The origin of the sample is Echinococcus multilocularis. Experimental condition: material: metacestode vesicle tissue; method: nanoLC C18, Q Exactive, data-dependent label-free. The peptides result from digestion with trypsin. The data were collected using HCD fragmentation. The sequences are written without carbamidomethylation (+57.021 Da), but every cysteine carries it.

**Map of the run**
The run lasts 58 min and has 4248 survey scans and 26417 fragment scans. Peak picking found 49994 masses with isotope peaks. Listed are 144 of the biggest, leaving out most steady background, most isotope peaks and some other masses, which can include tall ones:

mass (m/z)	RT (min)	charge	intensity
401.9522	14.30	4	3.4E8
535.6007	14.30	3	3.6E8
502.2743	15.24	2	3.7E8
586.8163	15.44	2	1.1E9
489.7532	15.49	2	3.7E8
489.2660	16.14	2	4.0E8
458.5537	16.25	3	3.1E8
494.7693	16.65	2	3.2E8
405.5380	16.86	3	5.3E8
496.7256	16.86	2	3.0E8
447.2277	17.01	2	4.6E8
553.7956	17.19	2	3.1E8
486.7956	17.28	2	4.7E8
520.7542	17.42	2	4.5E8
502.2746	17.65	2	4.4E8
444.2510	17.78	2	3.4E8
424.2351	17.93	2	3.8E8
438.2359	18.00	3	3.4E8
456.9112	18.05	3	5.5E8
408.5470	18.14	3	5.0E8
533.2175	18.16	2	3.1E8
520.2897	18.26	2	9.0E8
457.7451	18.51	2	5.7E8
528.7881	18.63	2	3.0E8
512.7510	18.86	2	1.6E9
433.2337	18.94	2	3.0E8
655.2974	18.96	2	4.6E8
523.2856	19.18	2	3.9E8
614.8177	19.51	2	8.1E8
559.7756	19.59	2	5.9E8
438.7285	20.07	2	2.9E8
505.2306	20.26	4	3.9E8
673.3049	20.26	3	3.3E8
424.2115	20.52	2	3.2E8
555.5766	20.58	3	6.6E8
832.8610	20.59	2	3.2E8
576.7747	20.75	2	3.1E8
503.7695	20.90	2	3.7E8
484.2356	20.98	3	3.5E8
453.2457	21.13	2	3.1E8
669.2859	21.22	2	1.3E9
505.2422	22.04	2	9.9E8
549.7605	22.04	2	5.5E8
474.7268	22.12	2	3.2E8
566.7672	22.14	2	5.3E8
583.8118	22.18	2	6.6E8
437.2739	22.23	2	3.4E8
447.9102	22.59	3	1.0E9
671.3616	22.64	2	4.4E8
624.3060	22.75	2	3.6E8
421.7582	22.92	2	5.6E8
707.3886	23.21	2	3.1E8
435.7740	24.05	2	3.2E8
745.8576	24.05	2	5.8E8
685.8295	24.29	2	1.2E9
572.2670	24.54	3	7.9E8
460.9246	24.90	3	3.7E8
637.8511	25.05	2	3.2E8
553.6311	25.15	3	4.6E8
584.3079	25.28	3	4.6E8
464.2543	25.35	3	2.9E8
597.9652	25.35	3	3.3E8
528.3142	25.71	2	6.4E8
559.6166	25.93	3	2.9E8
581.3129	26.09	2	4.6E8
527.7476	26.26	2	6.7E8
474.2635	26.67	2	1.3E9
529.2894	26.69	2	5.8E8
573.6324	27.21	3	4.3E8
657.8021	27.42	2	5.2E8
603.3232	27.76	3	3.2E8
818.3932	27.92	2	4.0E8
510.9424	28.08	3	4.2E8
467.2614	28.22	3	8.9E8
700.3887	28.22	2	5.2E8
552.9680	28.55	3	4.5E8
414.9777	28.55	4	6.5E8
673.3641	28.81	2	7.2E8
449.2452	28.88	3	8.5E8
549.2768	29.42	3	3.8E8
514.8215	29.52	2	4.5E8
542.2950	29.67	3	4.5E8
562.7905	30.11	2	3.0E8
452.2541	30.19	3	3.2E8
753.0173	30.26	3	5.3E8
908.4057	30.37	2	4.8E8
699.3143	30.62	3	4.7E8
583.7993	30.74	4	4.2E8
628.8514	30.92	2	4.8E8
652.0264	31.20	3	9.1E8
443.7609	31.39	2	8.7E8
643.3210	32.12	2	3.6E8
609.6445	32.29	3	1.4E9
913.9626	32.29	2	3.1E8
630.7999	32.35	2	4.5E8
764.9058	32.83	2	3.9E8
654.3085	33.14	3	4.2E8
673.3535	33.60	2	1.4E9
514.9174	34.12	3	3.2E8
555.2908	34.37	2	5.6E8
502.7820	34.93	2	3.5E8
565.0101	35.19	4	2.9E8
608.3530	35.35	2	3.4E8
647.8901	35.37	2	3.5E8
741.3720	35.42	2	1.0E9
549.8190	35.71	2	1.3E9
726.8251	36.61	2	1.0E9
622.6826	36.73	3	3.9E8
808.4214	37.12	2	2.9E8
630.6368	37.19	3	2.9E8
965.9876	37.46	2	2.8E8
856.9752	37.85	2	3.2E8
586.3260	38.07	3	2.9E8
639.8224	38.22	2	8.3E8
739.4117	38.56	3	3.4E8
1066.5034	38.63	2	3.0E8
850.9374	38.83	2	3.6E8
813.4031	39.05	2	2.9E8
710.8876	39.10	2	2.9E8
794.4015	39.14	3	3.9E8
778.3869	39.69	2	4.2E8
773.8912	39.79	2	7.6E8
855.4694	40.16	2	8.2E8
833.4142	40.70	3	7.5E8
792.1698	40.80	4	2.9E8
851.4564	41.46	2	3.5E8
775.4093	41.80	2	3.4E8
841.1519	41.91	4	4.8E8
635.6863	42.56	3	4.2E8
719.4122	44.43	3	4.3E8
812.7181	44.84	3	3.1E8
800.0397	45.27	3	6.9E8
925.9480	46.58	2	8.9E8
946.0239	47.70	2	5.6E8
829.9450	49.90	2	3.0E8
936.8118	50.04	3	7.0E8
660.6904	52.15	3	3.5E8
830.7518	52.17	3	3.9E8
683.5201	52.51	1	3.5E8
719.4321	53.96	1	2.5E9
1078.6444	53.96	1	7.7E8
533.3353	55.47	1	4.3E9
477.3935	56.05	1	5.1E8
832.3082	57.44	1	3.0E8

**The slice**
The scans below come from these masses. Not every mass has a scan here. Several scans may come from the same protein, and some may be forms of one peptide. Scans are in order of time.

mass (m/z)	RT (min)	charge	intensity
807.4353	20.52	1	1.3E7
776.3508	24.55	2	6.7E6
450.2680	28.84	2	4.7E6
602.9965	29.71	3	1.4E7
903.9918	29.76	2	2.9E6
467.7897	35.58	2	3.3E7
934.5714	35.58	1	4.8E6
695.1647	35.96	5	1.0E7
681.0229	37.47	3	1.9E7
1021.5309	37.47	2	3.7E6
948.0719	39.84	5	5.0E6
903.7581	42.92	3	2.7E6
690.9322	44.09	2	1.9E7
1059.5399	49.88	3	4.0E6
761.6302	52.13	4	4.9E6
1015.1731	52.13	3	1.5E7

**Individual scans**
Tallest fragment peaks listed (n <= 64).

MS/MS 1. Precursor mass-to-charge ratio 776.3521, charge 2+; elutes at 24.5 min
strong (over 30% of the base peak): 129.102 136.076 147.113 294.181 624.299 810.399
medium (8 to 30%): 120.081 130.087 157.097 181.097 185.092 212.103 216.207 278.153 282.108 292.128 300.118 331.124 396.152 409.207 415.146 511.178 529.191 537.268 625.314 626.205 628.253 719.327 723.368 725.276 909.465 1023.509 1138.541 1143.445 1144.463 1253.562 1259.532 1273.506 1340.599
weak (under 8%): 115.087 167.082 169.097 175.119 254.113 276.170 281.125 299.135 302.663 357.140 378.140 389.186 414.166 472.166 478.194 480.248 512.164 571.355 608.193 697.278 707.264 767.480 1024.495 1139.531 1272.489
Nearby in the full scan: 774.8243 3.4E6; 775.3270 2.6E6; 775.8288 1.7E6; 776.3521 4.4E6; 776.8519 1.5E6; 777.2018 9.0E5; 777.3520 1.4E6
Fragment ions:
m/z 120.08: immonium F
m/z 129.10: y1-H2O
m/z 130.09: y1-NH3
m/z 147.11: y1
m/z 157.10: int(PS-CO)
m/z 167.08: int(PS-H2O)
m/z 185.09: int(PS)
m/z 212.10: b3
m/z 276.17: y2-H2O
m/z 281.13: b4-H2O
m/z 282.11: int(PSD-H2O)
m/z 294.18: y2
m/z 299.14: b4
m/z 300.12: int(PSD)
m/z 331.12: int(SGAD)
m/z 357.14: int(GPSD)
m/z 396.15: b5-H2O
m/z 409.21: y3
m/z 414.17: b5
m/z 415.15: int(PSDD)
m/z 480.25: y4
m/z 511.18: b6-H2O
m/z 529.19: b6
m/z 537.27: y5
m/z 624.30: y6
m/z 626.21: b7-NH3
m/z 628.25: int(PSDDNV)
m/z 719.33: y14++
m/z 723.37: y7
m/z 725.28: b8-NH3
m/z 810.40: y8
m/z 909.47: y9
m/z 1023.51: y10
m/z 1138.54: y11
m/z 1253.56: y12
m/z 1340.60: y13
Ranking:
1. GGPSDDNVSVSGADFK, probability 99%
Protein: Epidermal growth factor receptor kinase (EmuJ_000099700, A0A087VYN4)

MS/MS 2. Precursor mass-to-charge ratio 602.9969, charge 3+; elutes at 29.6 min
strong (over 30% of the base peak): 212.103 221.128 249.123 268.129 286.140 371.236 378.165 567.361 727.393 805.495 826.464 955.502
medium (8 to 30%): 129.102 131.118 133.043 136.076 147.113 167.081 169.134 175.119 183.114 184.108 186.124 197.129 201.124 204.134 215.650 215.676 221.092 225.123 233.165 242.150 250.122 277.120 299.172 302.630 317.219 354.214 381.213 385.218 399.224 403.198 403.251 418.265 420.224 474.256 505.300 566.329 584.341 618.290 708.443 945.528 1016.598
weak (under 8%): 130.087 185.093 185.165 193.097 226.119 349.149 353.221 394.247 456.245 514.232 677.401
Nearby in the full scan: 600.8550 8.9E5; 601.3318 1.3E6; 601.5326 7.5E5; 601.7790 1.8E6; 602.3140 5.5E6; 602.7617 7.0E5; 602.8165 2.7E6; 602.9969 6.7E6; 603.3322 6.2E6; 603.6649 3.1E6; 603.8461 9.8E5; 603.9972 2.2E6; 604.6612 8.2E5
Fragment ions:
m/z 129.10: y1-H2O
m/z 130.09: y1-NH3
m/z 136.08: immonium Y
m/z 147.11: y1
m/z 184.11: y3-H2O++
m/z 225.12: b2-NH3
m/z 242.15: b2
m/z 299.17: b3
m/z 385.22: y3
m/z 394.25: y7-H2O++
m/z 403.25: y7++
m/z 708.44: y6
m/z 805.50: y7
m/z 1016.60: y9
Ranking:
1. LQGYVTEPNPPLLTHK, probability 90%
Protein: Epidermal growth factor receptor kinase (EmuJ_000099700, A0A087VYN4)

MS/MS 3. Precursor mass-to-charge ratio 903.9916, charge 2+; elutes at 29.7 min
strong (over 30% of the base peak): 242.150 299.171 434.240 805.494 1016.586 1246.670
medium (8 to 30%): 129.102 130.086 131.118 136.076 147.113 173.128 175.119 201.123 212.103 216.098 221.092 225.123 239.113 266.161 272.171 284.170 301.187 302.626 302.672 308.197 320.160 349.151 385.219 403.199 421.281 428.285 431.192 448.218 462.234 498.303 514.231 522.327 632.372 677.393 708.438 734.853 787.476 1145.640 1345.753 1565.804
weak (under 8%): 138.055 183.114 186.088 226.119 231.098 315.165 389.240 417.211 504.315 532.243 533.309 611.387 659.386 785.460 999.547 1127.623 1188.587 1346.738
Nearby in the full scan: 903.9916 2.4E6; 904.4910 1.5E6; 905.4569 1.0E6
Same neutral mass as scan 2, at another charge and at about the same time. The peaks in common include that scan's b2, b3, y1, y3, y6, y7 and y9.
Fragment ions:
m/z 129.10: y1-H2O
m/z 130.09: y1-NH3
m/z 136.08: immonium Y
m/z 147.11: y1
m/z 173.13: int(VT-CO)
m/z 183.11: int(VT-H2O)
m/z 186.09: int(QG)
m/z 201.12: int(VT)
m/z 212.10: int(PN)
m/z 221.09: int(GY)
m/z 225.12: b2-NH3
m/z 231.10: int(TE)
m/z 239.11: int(TH)
m/z 242.15: b2
m/z 266.16: y2-H2O
m/z 284.17: y2
m/z 299.17: b3
m/z 308.20: int(PPL)
m/z 320.16: int(GYV)
m/z 349.15: int(QGY)
m/z 385.22: y3
m/z 421.28: int(PPLL)
m/z 434.24: a4
m/z 448.22: int(QGYV)
m/z 462.23: b4
m/z 498.30: y4
m/z 522.33: int(PPLLT)
m/z 611.39: y5
m/z 632.37: int(PNPPLL)
m/z 659.39: int(PPLLTH)
m/z 708.44: y6
m/z 787.48: y7-H2O
m/z 805.49: y7
m/z 1016.59: y9
m/z 1127.62: y10-H2O
m/z 1145.64: y10
m/z 1246.67: y11
m/z 1345.75: y12
Ranking:
1. LQGYVTEPNPPLLTHK, probability 99%
Protein: Epidermal growth factor receptor kinase (EmuJ_000099700, A0A087VYN4)

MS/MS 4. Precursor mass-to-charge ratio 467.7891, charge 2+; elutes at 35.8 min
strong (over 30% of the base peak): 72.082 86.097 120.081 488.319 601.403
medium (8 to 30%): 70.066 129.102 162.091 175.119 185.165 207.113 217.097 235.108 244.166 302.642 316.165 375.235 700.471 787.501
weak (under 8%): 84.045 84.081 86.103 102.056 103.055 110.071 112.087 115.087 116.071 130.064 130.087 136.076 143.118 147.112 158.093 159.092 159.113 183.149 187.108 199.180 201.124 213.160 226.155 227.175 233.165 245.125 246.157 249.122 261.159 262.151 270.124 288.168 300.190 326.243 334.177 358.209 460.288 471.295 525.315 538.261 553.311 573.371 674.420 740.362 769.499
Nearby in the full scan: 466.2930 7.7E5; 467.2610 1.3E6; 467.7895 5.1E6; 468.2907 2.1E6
Fragment ions:
m/z 72.08: immonium V
m/z 86.10: immonium L/I
m/z 112.09: immonium R-NH3
m/z 120.08: immonium F
m/z 158.09: y1-NH3
m/z 159.11: int(SV-CO)
m/z 175.12: y1
m/z 185.17: int(VI-CO)
m/z 187.11: int(SV)
m/z 199.18: int(IL-CO)
m/z 201.12: int(LS)
m/z 207.11: a2
m/z 213.16: int(VI)
m/z 217.10: b2-H2O
m/z 227.18: int(IL)
m/z 235.11: b2
m/z 245.13: y2-NH3
m/z 262.15: y2
m/z 300.19: int(SVI)
m/z 316.17: b3-H2O
m/z 326.24: int(VIL)
m/z 334.18: b3
m/z 358.21: y3-NH3
m/z 375.24: y3
m/z 471.30: y4-NH3
m/z 488.32: y4
m/z 601.40: y5
m/z 700.47: y6
m/z 769.50: y7-H2O
m/z 787.50: y7
Ranking:
1. FSVILLSR, probability 99%
Protein: Epidermal growth factor receptor kinase (EmuJ_000099700, A0A087VYN4)

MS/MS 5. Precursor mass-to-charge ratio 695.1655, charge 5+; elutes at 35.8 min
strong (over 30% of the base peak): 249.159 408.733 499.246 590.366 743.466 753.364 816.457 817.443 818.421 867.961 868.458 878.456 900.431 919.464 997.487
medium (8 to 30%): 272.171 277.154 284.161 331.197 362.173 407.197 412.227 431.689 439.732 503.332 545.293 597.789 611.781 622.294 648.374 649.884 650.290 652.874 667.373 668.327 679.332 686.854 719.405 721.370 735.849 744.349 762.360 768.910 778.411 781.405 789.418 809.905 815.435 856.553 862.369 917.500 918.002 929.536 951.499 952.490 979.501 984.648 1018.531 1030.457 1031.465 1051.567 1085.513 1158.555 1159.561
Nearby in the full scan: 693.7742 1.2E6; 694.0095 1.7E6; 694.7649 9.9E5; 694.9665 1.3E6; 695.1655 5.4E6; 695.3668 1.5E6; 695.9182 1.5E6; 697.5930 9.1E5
Fragment ions:
m/z 249.16: a2
m/z 277.15: b2
m/z 408.73: y7++
m/z 412.23: int(PASR)
m/z 503.33: y4
m/z 545.29: y15+++
m/z 590.37: y5
m/z 611.78: b9++
m/z 668.33: b10++
m/z 719.41: y6
m/z 753.36: b12-H2O++
m/z 762.36: b12++
m/z 768.91: y14++
m/z 809.91: b13-H2O++
m/z 816.46: y7
m/z 817.44: y15++
m/z 867.96: y16++
m/z 868.46: b14++
m/z 917.50: y17++
m/z 918.00: y17++ iso1
m/z 1085.51: b8
Ranking:
1. IYWQHEVEHLSTLVTPASRPPPDPESSLKR via the M+2 peak, probability 90%
Protein: Epidermal growth factor receptor kinase (EmuJ_000099700, A0A087VYN4)

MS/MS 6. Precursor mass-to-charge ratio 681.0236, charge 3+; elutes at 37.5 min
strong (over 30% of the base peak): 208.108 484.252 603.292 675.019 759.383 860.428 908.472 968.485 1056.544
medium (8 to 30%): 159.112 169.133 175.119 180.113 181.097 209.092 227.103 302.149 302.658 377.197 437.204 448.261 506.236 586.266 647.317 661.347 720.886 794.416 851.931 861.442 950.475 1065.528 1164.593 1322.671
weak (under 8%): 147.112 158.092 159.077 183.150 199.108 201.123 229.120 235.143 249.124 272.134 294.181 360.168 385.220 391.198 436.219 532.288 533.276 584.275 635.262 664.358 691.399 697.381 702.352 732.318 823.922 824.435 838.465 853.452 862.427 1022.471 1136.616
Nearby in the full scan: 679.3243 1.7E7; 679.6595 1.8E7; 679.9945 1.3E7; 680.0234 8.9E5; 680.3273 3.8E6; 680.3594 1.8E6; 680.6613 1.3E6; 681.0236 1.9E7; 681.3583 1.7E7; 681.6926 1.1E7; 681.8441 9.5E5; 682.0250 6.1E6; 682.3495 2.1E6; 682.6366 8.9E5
Fragment ions:
m/z 158.09: y1-NH3
m/z 159.08: int(TG)
m/z 175.12: y1
m/z 199.11: int(PE-CO)
m/z 201.12: int(VT)
m/z 208.11: b2-H2O
m/z 209.09: b2-NH3
m/z 227.10: int(PE)
m/z 229.12: int(ID)
m/z 272.13: int(RD)
m/z 302.15: y5++
m/z 360.17: y3-NH3
m/z 377.20: y3
m/z 385.22: int(IRD)
m/z 436.22: b4-H2O
m/z 437.20: b4-NH3
m/z 484.25: b8-H2O++
m/z 506.24: y4
m/z 532.29: int(DFIR)
m/z 533.28: b9-NH3++
m/z 584.28: b5-NH3
m/z 586.27: y5-NH3
m/z 603.29: y5
m/z 661.35: b12-H2O++
m/z 675.02: precursor-H2O+++
m/z 702.35: y6
m/z 720.89: y13++
m/z 759.38: y7
m/z 794.42: y14++
m/z 823.92: b15-H2O++
m/z 824.44: b15-NH3++
m/z 851.93: y15++
m/z 853.45: b7-NH3
m/z 860.43: y8
m/z 908.47: y16++
m/z 968.49: b8-NH3
m/z 1056.54: y10
m/z 1065.53: b9-NH3
m/z 1164.59: b10-NH3
m/z 1322.67: b12-NH3
Ranking:
1. QPIDFIRDPVTGVPEMAR, probability 99%
Protein: Epidermal growth factor receptor kinase (EmuJ_000099700, A0A087VYN4)

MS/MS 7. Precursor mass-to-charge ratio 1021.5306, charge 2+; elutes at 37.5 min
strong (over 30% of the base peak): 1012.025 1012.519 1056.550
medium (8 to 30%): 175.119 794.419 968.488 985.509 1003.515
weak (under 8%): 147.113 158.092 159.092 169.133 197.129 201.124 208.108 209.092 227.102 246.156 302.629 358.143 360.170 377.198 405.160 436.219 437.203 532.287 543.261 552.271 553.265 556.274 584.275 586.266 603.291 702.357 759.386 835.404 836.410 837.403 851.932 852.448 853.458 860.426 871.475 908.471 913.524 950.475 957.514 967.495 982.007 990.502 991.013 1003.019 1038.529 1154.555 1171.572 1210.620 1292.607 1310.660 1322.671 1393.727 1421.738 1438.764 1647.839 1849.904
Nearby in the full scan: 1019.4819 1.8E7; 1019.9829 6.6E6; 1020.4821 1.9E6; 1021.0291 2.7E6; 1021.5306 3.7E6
Fragment ions:
m/z 158.09: y1-NH3
m/z 169.13: int(PV-CO)
m/z 175.12: y1
m/z 197.13: int(PV)
m/z 201.12: int(VT)
m/z 208.11: b2-H2O
m/z 209.09: b2-NH3
m/z 227.10: int(PE)
m/z 246.16: y2
m/z 358.14: int(PEM)
m/z 360.17: y3-NH3
m/z 377.20: y3
m/z 436.22: b4-H2O
m/z 437.20: b4-NH3
m/z 532.29: int(DFIR)
m/z 584.28: b5-NH3
m/z 586.27: y5-NH3
m/z 603.29: y5
m/z 702.36: y6
m/z 759.39: y7
m/z 794.42: y14++
m/z 851.93: y15++
m/z 853.46: b7-NH3
m/z 860.43: y8
m/z 908.47: y16++
m/z 957.51: a8
m/z 967.50: b8-H2O
m/z 968.49: b8-NH3
m/z 985.51: b8
m/z 1012.03: precursor-H2O++
m/z 1012.52: precursor-NH3++
m/z 1038.53: y10-H2O
m/z 1056.55: y10
m/z 1154.56: y11-NH3
m/z 1171.57: y11
m/z 1310.66: y12-NH3
m/z 1322.67: b12-NH3
m/z 1421.74: b13-NH3
m/z 1438.76: b13
m/z 1647.84: b15-NH3
m/z 1849.90: b17-NH3
Ranking:
1. QPIDFIRDPVTGVPEMAR via the M+1 peak, probability 99%
Protein: Epidermal growth factor receptor kinase (EmuJ_000099700, A0A087VYN4)

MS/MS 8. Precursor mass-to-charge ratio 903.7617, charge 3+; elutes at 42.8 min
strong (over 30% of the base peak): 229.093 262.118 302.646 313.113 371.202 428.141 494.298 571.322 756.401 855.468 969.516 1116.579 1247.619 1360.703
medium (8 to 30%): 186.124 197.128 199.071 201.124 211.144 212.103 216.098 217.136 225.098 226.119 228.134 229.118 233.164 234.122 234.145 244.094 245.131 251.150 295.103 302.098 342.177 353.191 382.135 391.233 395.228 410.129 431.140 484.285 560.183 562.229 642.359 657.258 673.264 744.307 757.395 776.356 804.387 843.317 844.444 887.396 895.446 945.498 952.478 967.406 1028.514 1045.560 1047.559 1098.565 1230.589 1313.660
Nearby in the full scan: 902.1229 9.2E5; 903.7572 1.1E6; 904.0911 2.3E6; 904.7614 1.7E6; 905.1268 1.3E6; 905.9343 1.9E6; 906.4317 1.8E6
Fragment ions:
m/z 199.07: b2-H2O
m/z 201.12: int(SI)
m/z 216.10: int(DQ-CO)
m/z 217.14: int(LM-CO)
m/z 225.10: int(HS)
m/z 228.13: int(NL)
m/z 229.09: int(NN)
m/z 234.12: int(FN-CO)
m/z 234.15: y2
m/z 244.09: int(DQ)
m/z 245.13: int(LM)
m/z 251.15: int(IH)
m/z 262.12: int(FN)
m/z 313.11: b3-H2O
m/z 342.18: int(NNL)
m/z 353.19: y3-H2O
m/z 371.20: y3
m/z 428.14: b4-H2O
m/z 484.29: y4
m/z 571.32: y5
m/z 642.36: y6
m/z 756.40: y7
m/z 843.32: b8-H2O
m/z 855.47: y8
m/z 952.48: y9-NH3
m/z 969.52: y9
m/z 1098.57: y10-H2O
m/z 1116.58: y10
m/z 1230.59: y11-NH3
m/z 1247.62: y11
m/z 1360.70: y12
Ranking:
1. ESNDQTDAFNNLLMFNVNASIHSK, probability 90%
Protein: Epidermal growth factor receptor kinase (EmuJ_000099700, A0A087VYN4)

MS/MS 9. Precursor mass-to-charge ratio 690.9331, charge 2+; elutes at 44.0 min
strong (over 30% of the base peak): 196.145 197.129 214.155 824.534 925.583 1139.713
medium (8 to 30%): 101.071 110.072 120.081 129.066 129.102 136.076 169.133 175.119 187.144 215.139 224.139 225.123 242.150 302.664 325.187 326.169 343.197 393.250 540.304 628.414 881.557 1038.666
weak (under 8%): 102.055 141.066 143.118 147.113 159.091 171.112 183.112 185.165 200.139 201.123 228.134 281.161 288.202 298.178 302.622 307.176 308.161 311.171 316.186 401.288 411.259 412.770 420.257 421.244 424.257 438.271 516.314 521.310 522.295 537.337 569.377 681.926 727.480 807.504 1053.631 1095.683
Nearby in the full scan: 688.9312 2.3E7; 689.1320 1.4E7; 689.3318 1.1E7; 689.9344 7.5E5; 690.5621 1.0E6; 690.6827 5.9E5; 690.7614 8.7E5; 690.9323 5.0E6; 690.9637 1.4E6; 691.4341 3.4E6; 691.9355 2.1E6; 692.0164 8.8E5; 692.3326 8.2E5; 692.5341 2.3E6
Fragment ions:
m/z 101.07: a1
m/z 169.13: int(PV-CO)
m/z 175.12: y1
m/z 187.14: int(LT-CO)
m/z 197.13: int(PV)
m/z 200.14: int(NL-CO)
m/z 214.16: a2
m/z 215.14: int(LT)
m/z 224.14: b2-H2O
m/z 225.12: b2-NH3
m/z 228.13: int(NL)
m/z 242.15: b2
m/z 288.20: y2
m/z 298.18: int(TPV)
m/z 311.17: int(PVN)
m/z 316.19: int(TIT)
m/z 325.19: b3-H2O
m/z 326.17: b3-NH3
m/z 343.20: b3
m/z 401.29: y3
m/z 411.26: int(ITPV)
m/z 412.77: y7++
m/z 424.26: int(PVNL)
m/z 438.27: b4-H2O
m/z 537.34: int(PVNLL)
m/z 540.30: b5-NH3
m/z 628.41: y5
m/z 681.93: precursor-H2O++
m/z 727.48: y6
m/z 807.50: y7-NH3
m/z 824.53: y7
m/z 925.58: y8
m/z 1038.67: y9
m/z 1139.71: y10
Ranking:
1. QLTITPVNLLLR, probability 99%
Protein: Epidermal growth factor receptor kinase (EmuJ_000099700, A0A087VYN4)

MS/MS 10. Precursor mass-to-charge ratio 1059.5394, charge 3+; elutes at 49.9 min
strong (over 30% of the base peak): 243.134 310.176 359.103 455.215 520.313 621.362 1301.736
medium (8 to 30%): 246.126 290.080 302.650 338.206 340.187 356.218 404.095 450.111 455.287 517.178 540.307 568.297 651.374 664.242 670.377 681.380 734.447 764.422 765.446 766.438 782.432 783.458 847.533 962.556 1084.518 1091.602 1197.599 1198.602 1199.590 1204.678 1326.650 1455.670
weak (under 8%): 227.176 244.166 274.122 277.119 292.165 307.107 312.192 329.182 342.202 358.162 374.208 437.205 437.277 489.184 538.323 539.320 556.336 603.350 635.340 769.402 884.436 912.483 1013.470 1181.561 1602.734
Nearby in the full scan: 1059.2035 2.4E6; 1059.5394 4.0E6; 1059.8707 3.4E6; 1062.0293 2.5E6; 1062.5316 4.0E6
Fragment ions:
m/z 227.18: int(LL)
m/z 243.13: b2
m/z 246.13: int(IC-CO)
m/z 274.12: int(IC)
m/z 290.08: int(CE)
m/z 292.17: y2-H2O
m/z 310.18: y2
m/z 312.19: int(ITP)
m/z 329.18: int(TNI)
m/z 338.21: b3-H2O
m/z 340.19: int(PLE)
m/z 342.20: int(DII)
m/z 356.22: b3
m/z 358.16: int(LED)
m/z 374.21: int(PIY)
m/z 437.28: b4-H2O
m/z 450.11: int(CEC)
m/z 455.22: int(PLED)
m/z 455.29: b4
m/z 520.31: y4
m/z 538.32: b5-H2O
m/z 556.34: b5
m/z 568.30: int(PLEDI)
m/z 603.35: y5-H2O
m/z 621.36: y5
m/z 651.37: y11++
m/z 670.38: b6
m/z 681.38: int(PLEDII)
m/z 734.45: y6
m/z 765.45: b7-H2O
m/z 766.44: b7-NH3
m/z 783.46: b7
m/z 847.53: y7
m/z 962.56: y8
m/z 1091.60: y9
m/z 1181.56: b11-NH3
m/z 1198.60: b11
m/z 1204.68: y10
m/z 1301.74: y11
Ranking:
1. ELLVTNIENGDICECIPLEDIITPIYK via the M+2 peak, probability 90%
2. ELLVTNIEN(deam)GDICECIPLEDIITPIYK via the M+1 peak, probability 10%
Either deamidation, or the instrument picked a heavier isotope.
Protein: Epidermal growth factor receptor kinase (EmuJ_000099700, A0A087VYN4)

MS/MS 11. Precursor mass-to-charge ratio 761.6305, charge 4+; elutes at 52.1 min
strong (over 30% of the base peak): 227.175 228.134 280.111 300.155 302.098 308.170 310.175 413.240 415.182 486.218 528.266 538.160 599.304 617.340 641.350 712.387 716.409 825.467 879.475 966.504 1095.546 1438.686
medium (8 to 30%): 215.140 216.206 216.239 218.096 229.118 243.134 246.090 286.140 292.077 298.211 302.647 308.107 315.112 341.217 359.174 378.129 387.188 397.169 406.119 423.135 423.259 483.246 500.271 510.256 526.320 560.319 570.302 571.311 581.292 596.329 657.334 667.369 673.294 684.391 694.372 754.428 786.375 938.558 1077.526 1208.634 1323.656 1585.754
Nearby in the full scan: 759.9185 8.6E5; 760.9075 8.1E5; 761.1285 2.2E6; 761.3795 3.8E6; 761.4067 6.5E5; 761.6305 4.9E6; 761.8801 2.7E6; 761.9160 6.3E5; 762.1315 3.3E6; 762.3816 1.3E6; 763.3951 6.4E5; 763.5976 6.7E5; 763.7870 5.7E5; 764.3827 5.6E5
Fragment ions:
m/z 215.14: int(EI-CO)
m/z 218.10: int(NM-CO)
m/z 227.18: int(LI)
m/z 228.13: int(LN)
m/z 229.12: int(ID)
m/z 243.13: int(EI)
m/z 246.09: int(NM)
m/z 280.11: int(CF-CO)
m/z 286.14: int(IDG)
m/z 292.08: int(MC)
m/z 298.21: b3
m/z 300.16: int(GEI)
m/z 302.10: int(DGE)
m/z 308.11: int(CF)
m/z 308.17: int(GHI)
m/z 310.18: y2
m/z 341.22: int(LLN)
m/z 359.17: int(LNM)
m/z 378.13: int(FDD)
m/z 406.12: int(NMC)
m/z 413.24: b4
m/z 415.18: int(IDGE)
m/z 423.14: int(CFD)
m/z 423.26: y3
m/z 538.16: int(CFDD)
m/z 560.32: y4
m/z 571.31: a6
m/z 581.29: b6-H2O
m/z 599.30: b6
m/z 617.34: y5
m/z 684.39: a7
m/z 694.37: b7-H2O
m/z 712.39: b7
m/z 716.41: y6
m/z 825.47: b8
m/z 879.48: y7
m/z 938.56: b9
m/z 966.50: y8
m/z 1077.53: y9-H2O
m/z 1095.55: y9
m/z 1208.63: y10
m/z 1323.66: y11
m/z 1438.69: y12
m/z 1585.75: y13
Ranking:
1. ALIDGEILLLNMCFDDIESYVGHIYK via the M+2 peak, probability 90%
2. ALIDGEILLLN(deam)MCFDDIESYVGHIYK via the M+1 peak, probability 5%
Either deamidation, or the instrument picked a heavier isotope.
Protein: Epidermal growth factor receptor kinase (EmuJ_000099700, A0A087VYN4)

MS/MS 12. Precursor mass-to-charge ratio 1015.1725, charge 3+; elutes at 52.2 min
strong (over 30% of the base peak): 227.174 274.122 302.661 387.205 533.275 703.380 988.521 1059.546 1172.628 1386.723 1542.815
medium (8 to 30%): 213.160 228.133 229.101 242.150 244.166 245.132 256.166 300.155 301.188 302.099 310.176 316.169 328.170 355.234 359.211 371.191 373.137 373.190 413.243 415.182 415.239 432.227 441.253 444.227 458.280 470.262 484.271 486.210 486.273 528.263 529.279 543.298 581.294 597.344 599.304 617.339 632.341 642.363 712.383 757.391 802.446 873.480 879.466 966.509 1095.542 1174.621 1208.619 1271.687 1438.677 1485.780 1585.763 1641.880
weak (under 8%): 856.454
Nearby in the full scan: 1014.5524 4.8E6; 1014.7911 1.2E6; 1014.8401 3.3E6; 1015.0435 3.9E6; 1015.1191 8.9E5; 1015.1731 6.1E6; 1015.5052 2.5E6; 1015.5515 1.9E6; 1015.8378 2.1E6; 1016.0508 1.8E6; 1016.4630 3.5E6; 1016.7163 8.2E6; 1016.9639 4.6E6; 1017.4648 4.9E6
Fragment ions:
m/z 310.18: y2
m/z 413.24: b4
m/z 470.26: b5
m/z 543.30: y4-NH3
m/z 581.29: b6-H2O
m/z 599.30: b6
m/z 617.34: y5
m/z 712.38: b7
m/z 879.47: y7
m/z 966.51: y8
m/z 1095.54: y9
m/z 1208.62: y10
m/z 1438.68: y12
m/z 1585.76: y13
Ranking:
1. ALIDGEILLLNMCFDDIESYVGHIYK via the M+2 peak, probability 85%
Protein: Epidermal growth factor receptor kinase (EmuJ_000099700, A0A087VYN4)

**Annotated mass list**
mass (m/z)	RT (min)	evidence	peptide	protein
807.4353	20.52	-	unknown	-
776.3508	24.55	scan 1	GGPSDDNVSVSGADFK	Epidermal growth factor receptor kinase (A0A087VYN4)
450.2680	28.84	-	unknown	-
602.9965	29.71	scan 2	LQGYVTEPNPPLLTHK	Epidermal growth factor receptor kinase (A0A087VYN4)
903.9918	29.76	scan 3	LQGYVTEPNPPLLTHK	Epidermal growth factor receptor kinase (A0A087VYN4)
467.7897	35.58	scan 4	FSVILLSR	Epidermal growth factor receptor kinase (A0A087VYN4)
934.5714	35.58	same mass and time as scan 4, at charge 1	FSVILLSR	Epidermal growth factor receptor kinase (A0A087VYN4)
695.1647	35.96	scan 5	IYWQHEVEHLSTLVTPASRPPPDPESSLKR via the M+2 peak	Epidermal growth factor receptor kinase (A0A087VYN4)
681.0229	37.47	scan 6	QPIDFIRDPVTGVPEMAR	Epidermal growth factor receptor kinase (A0A087VYN4)
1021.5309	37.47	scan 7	QPIDFIRDPVTGVPEMAR via the M+1 peak	Epidermal growth factor receptor kinase (A0A087VYN4)
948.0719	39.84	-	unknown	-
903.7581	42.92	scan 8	ESNDQTDAFNNLLMFNVNASIHSK	Epidermal growth factor receptor kinase (A0A087VYN4)
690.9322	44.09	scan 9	QLTITPVNLLLR	Epidermal growth factor receptor kinase (A0A087VYN4)
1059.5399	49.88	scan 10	ELLVTNIENGDICECIPLEDIITPIYK via the M+2 peak	Epidermal growth factor receptor kinase (A0A087VYN4)
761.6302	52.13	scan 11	ALIDGEILLLNMCFDDIESYVGHIYK via the M+2 peak	Epidermal growth factor receptor kinase (A0A087VYN4)
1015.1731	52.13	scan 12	ALIDGEILLLNMCFDDIESYVGHIYK via the M+2 peak	Epidermal growth factor receptor kinase (A0A087VYN4)

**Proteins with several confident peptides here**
- Scans 1, 2, 3, 4, 5, 6, 7, 8, 9, 10, 11 and 12: 9 peptides of Epidermal growth factor receptor kinase (EmuJ_000099700, A0A087VYN4). These scans cover residues 37-66, 75-86, 93-143, 215-240, 252-267, 324-347 and 354-371 of its 540 residues.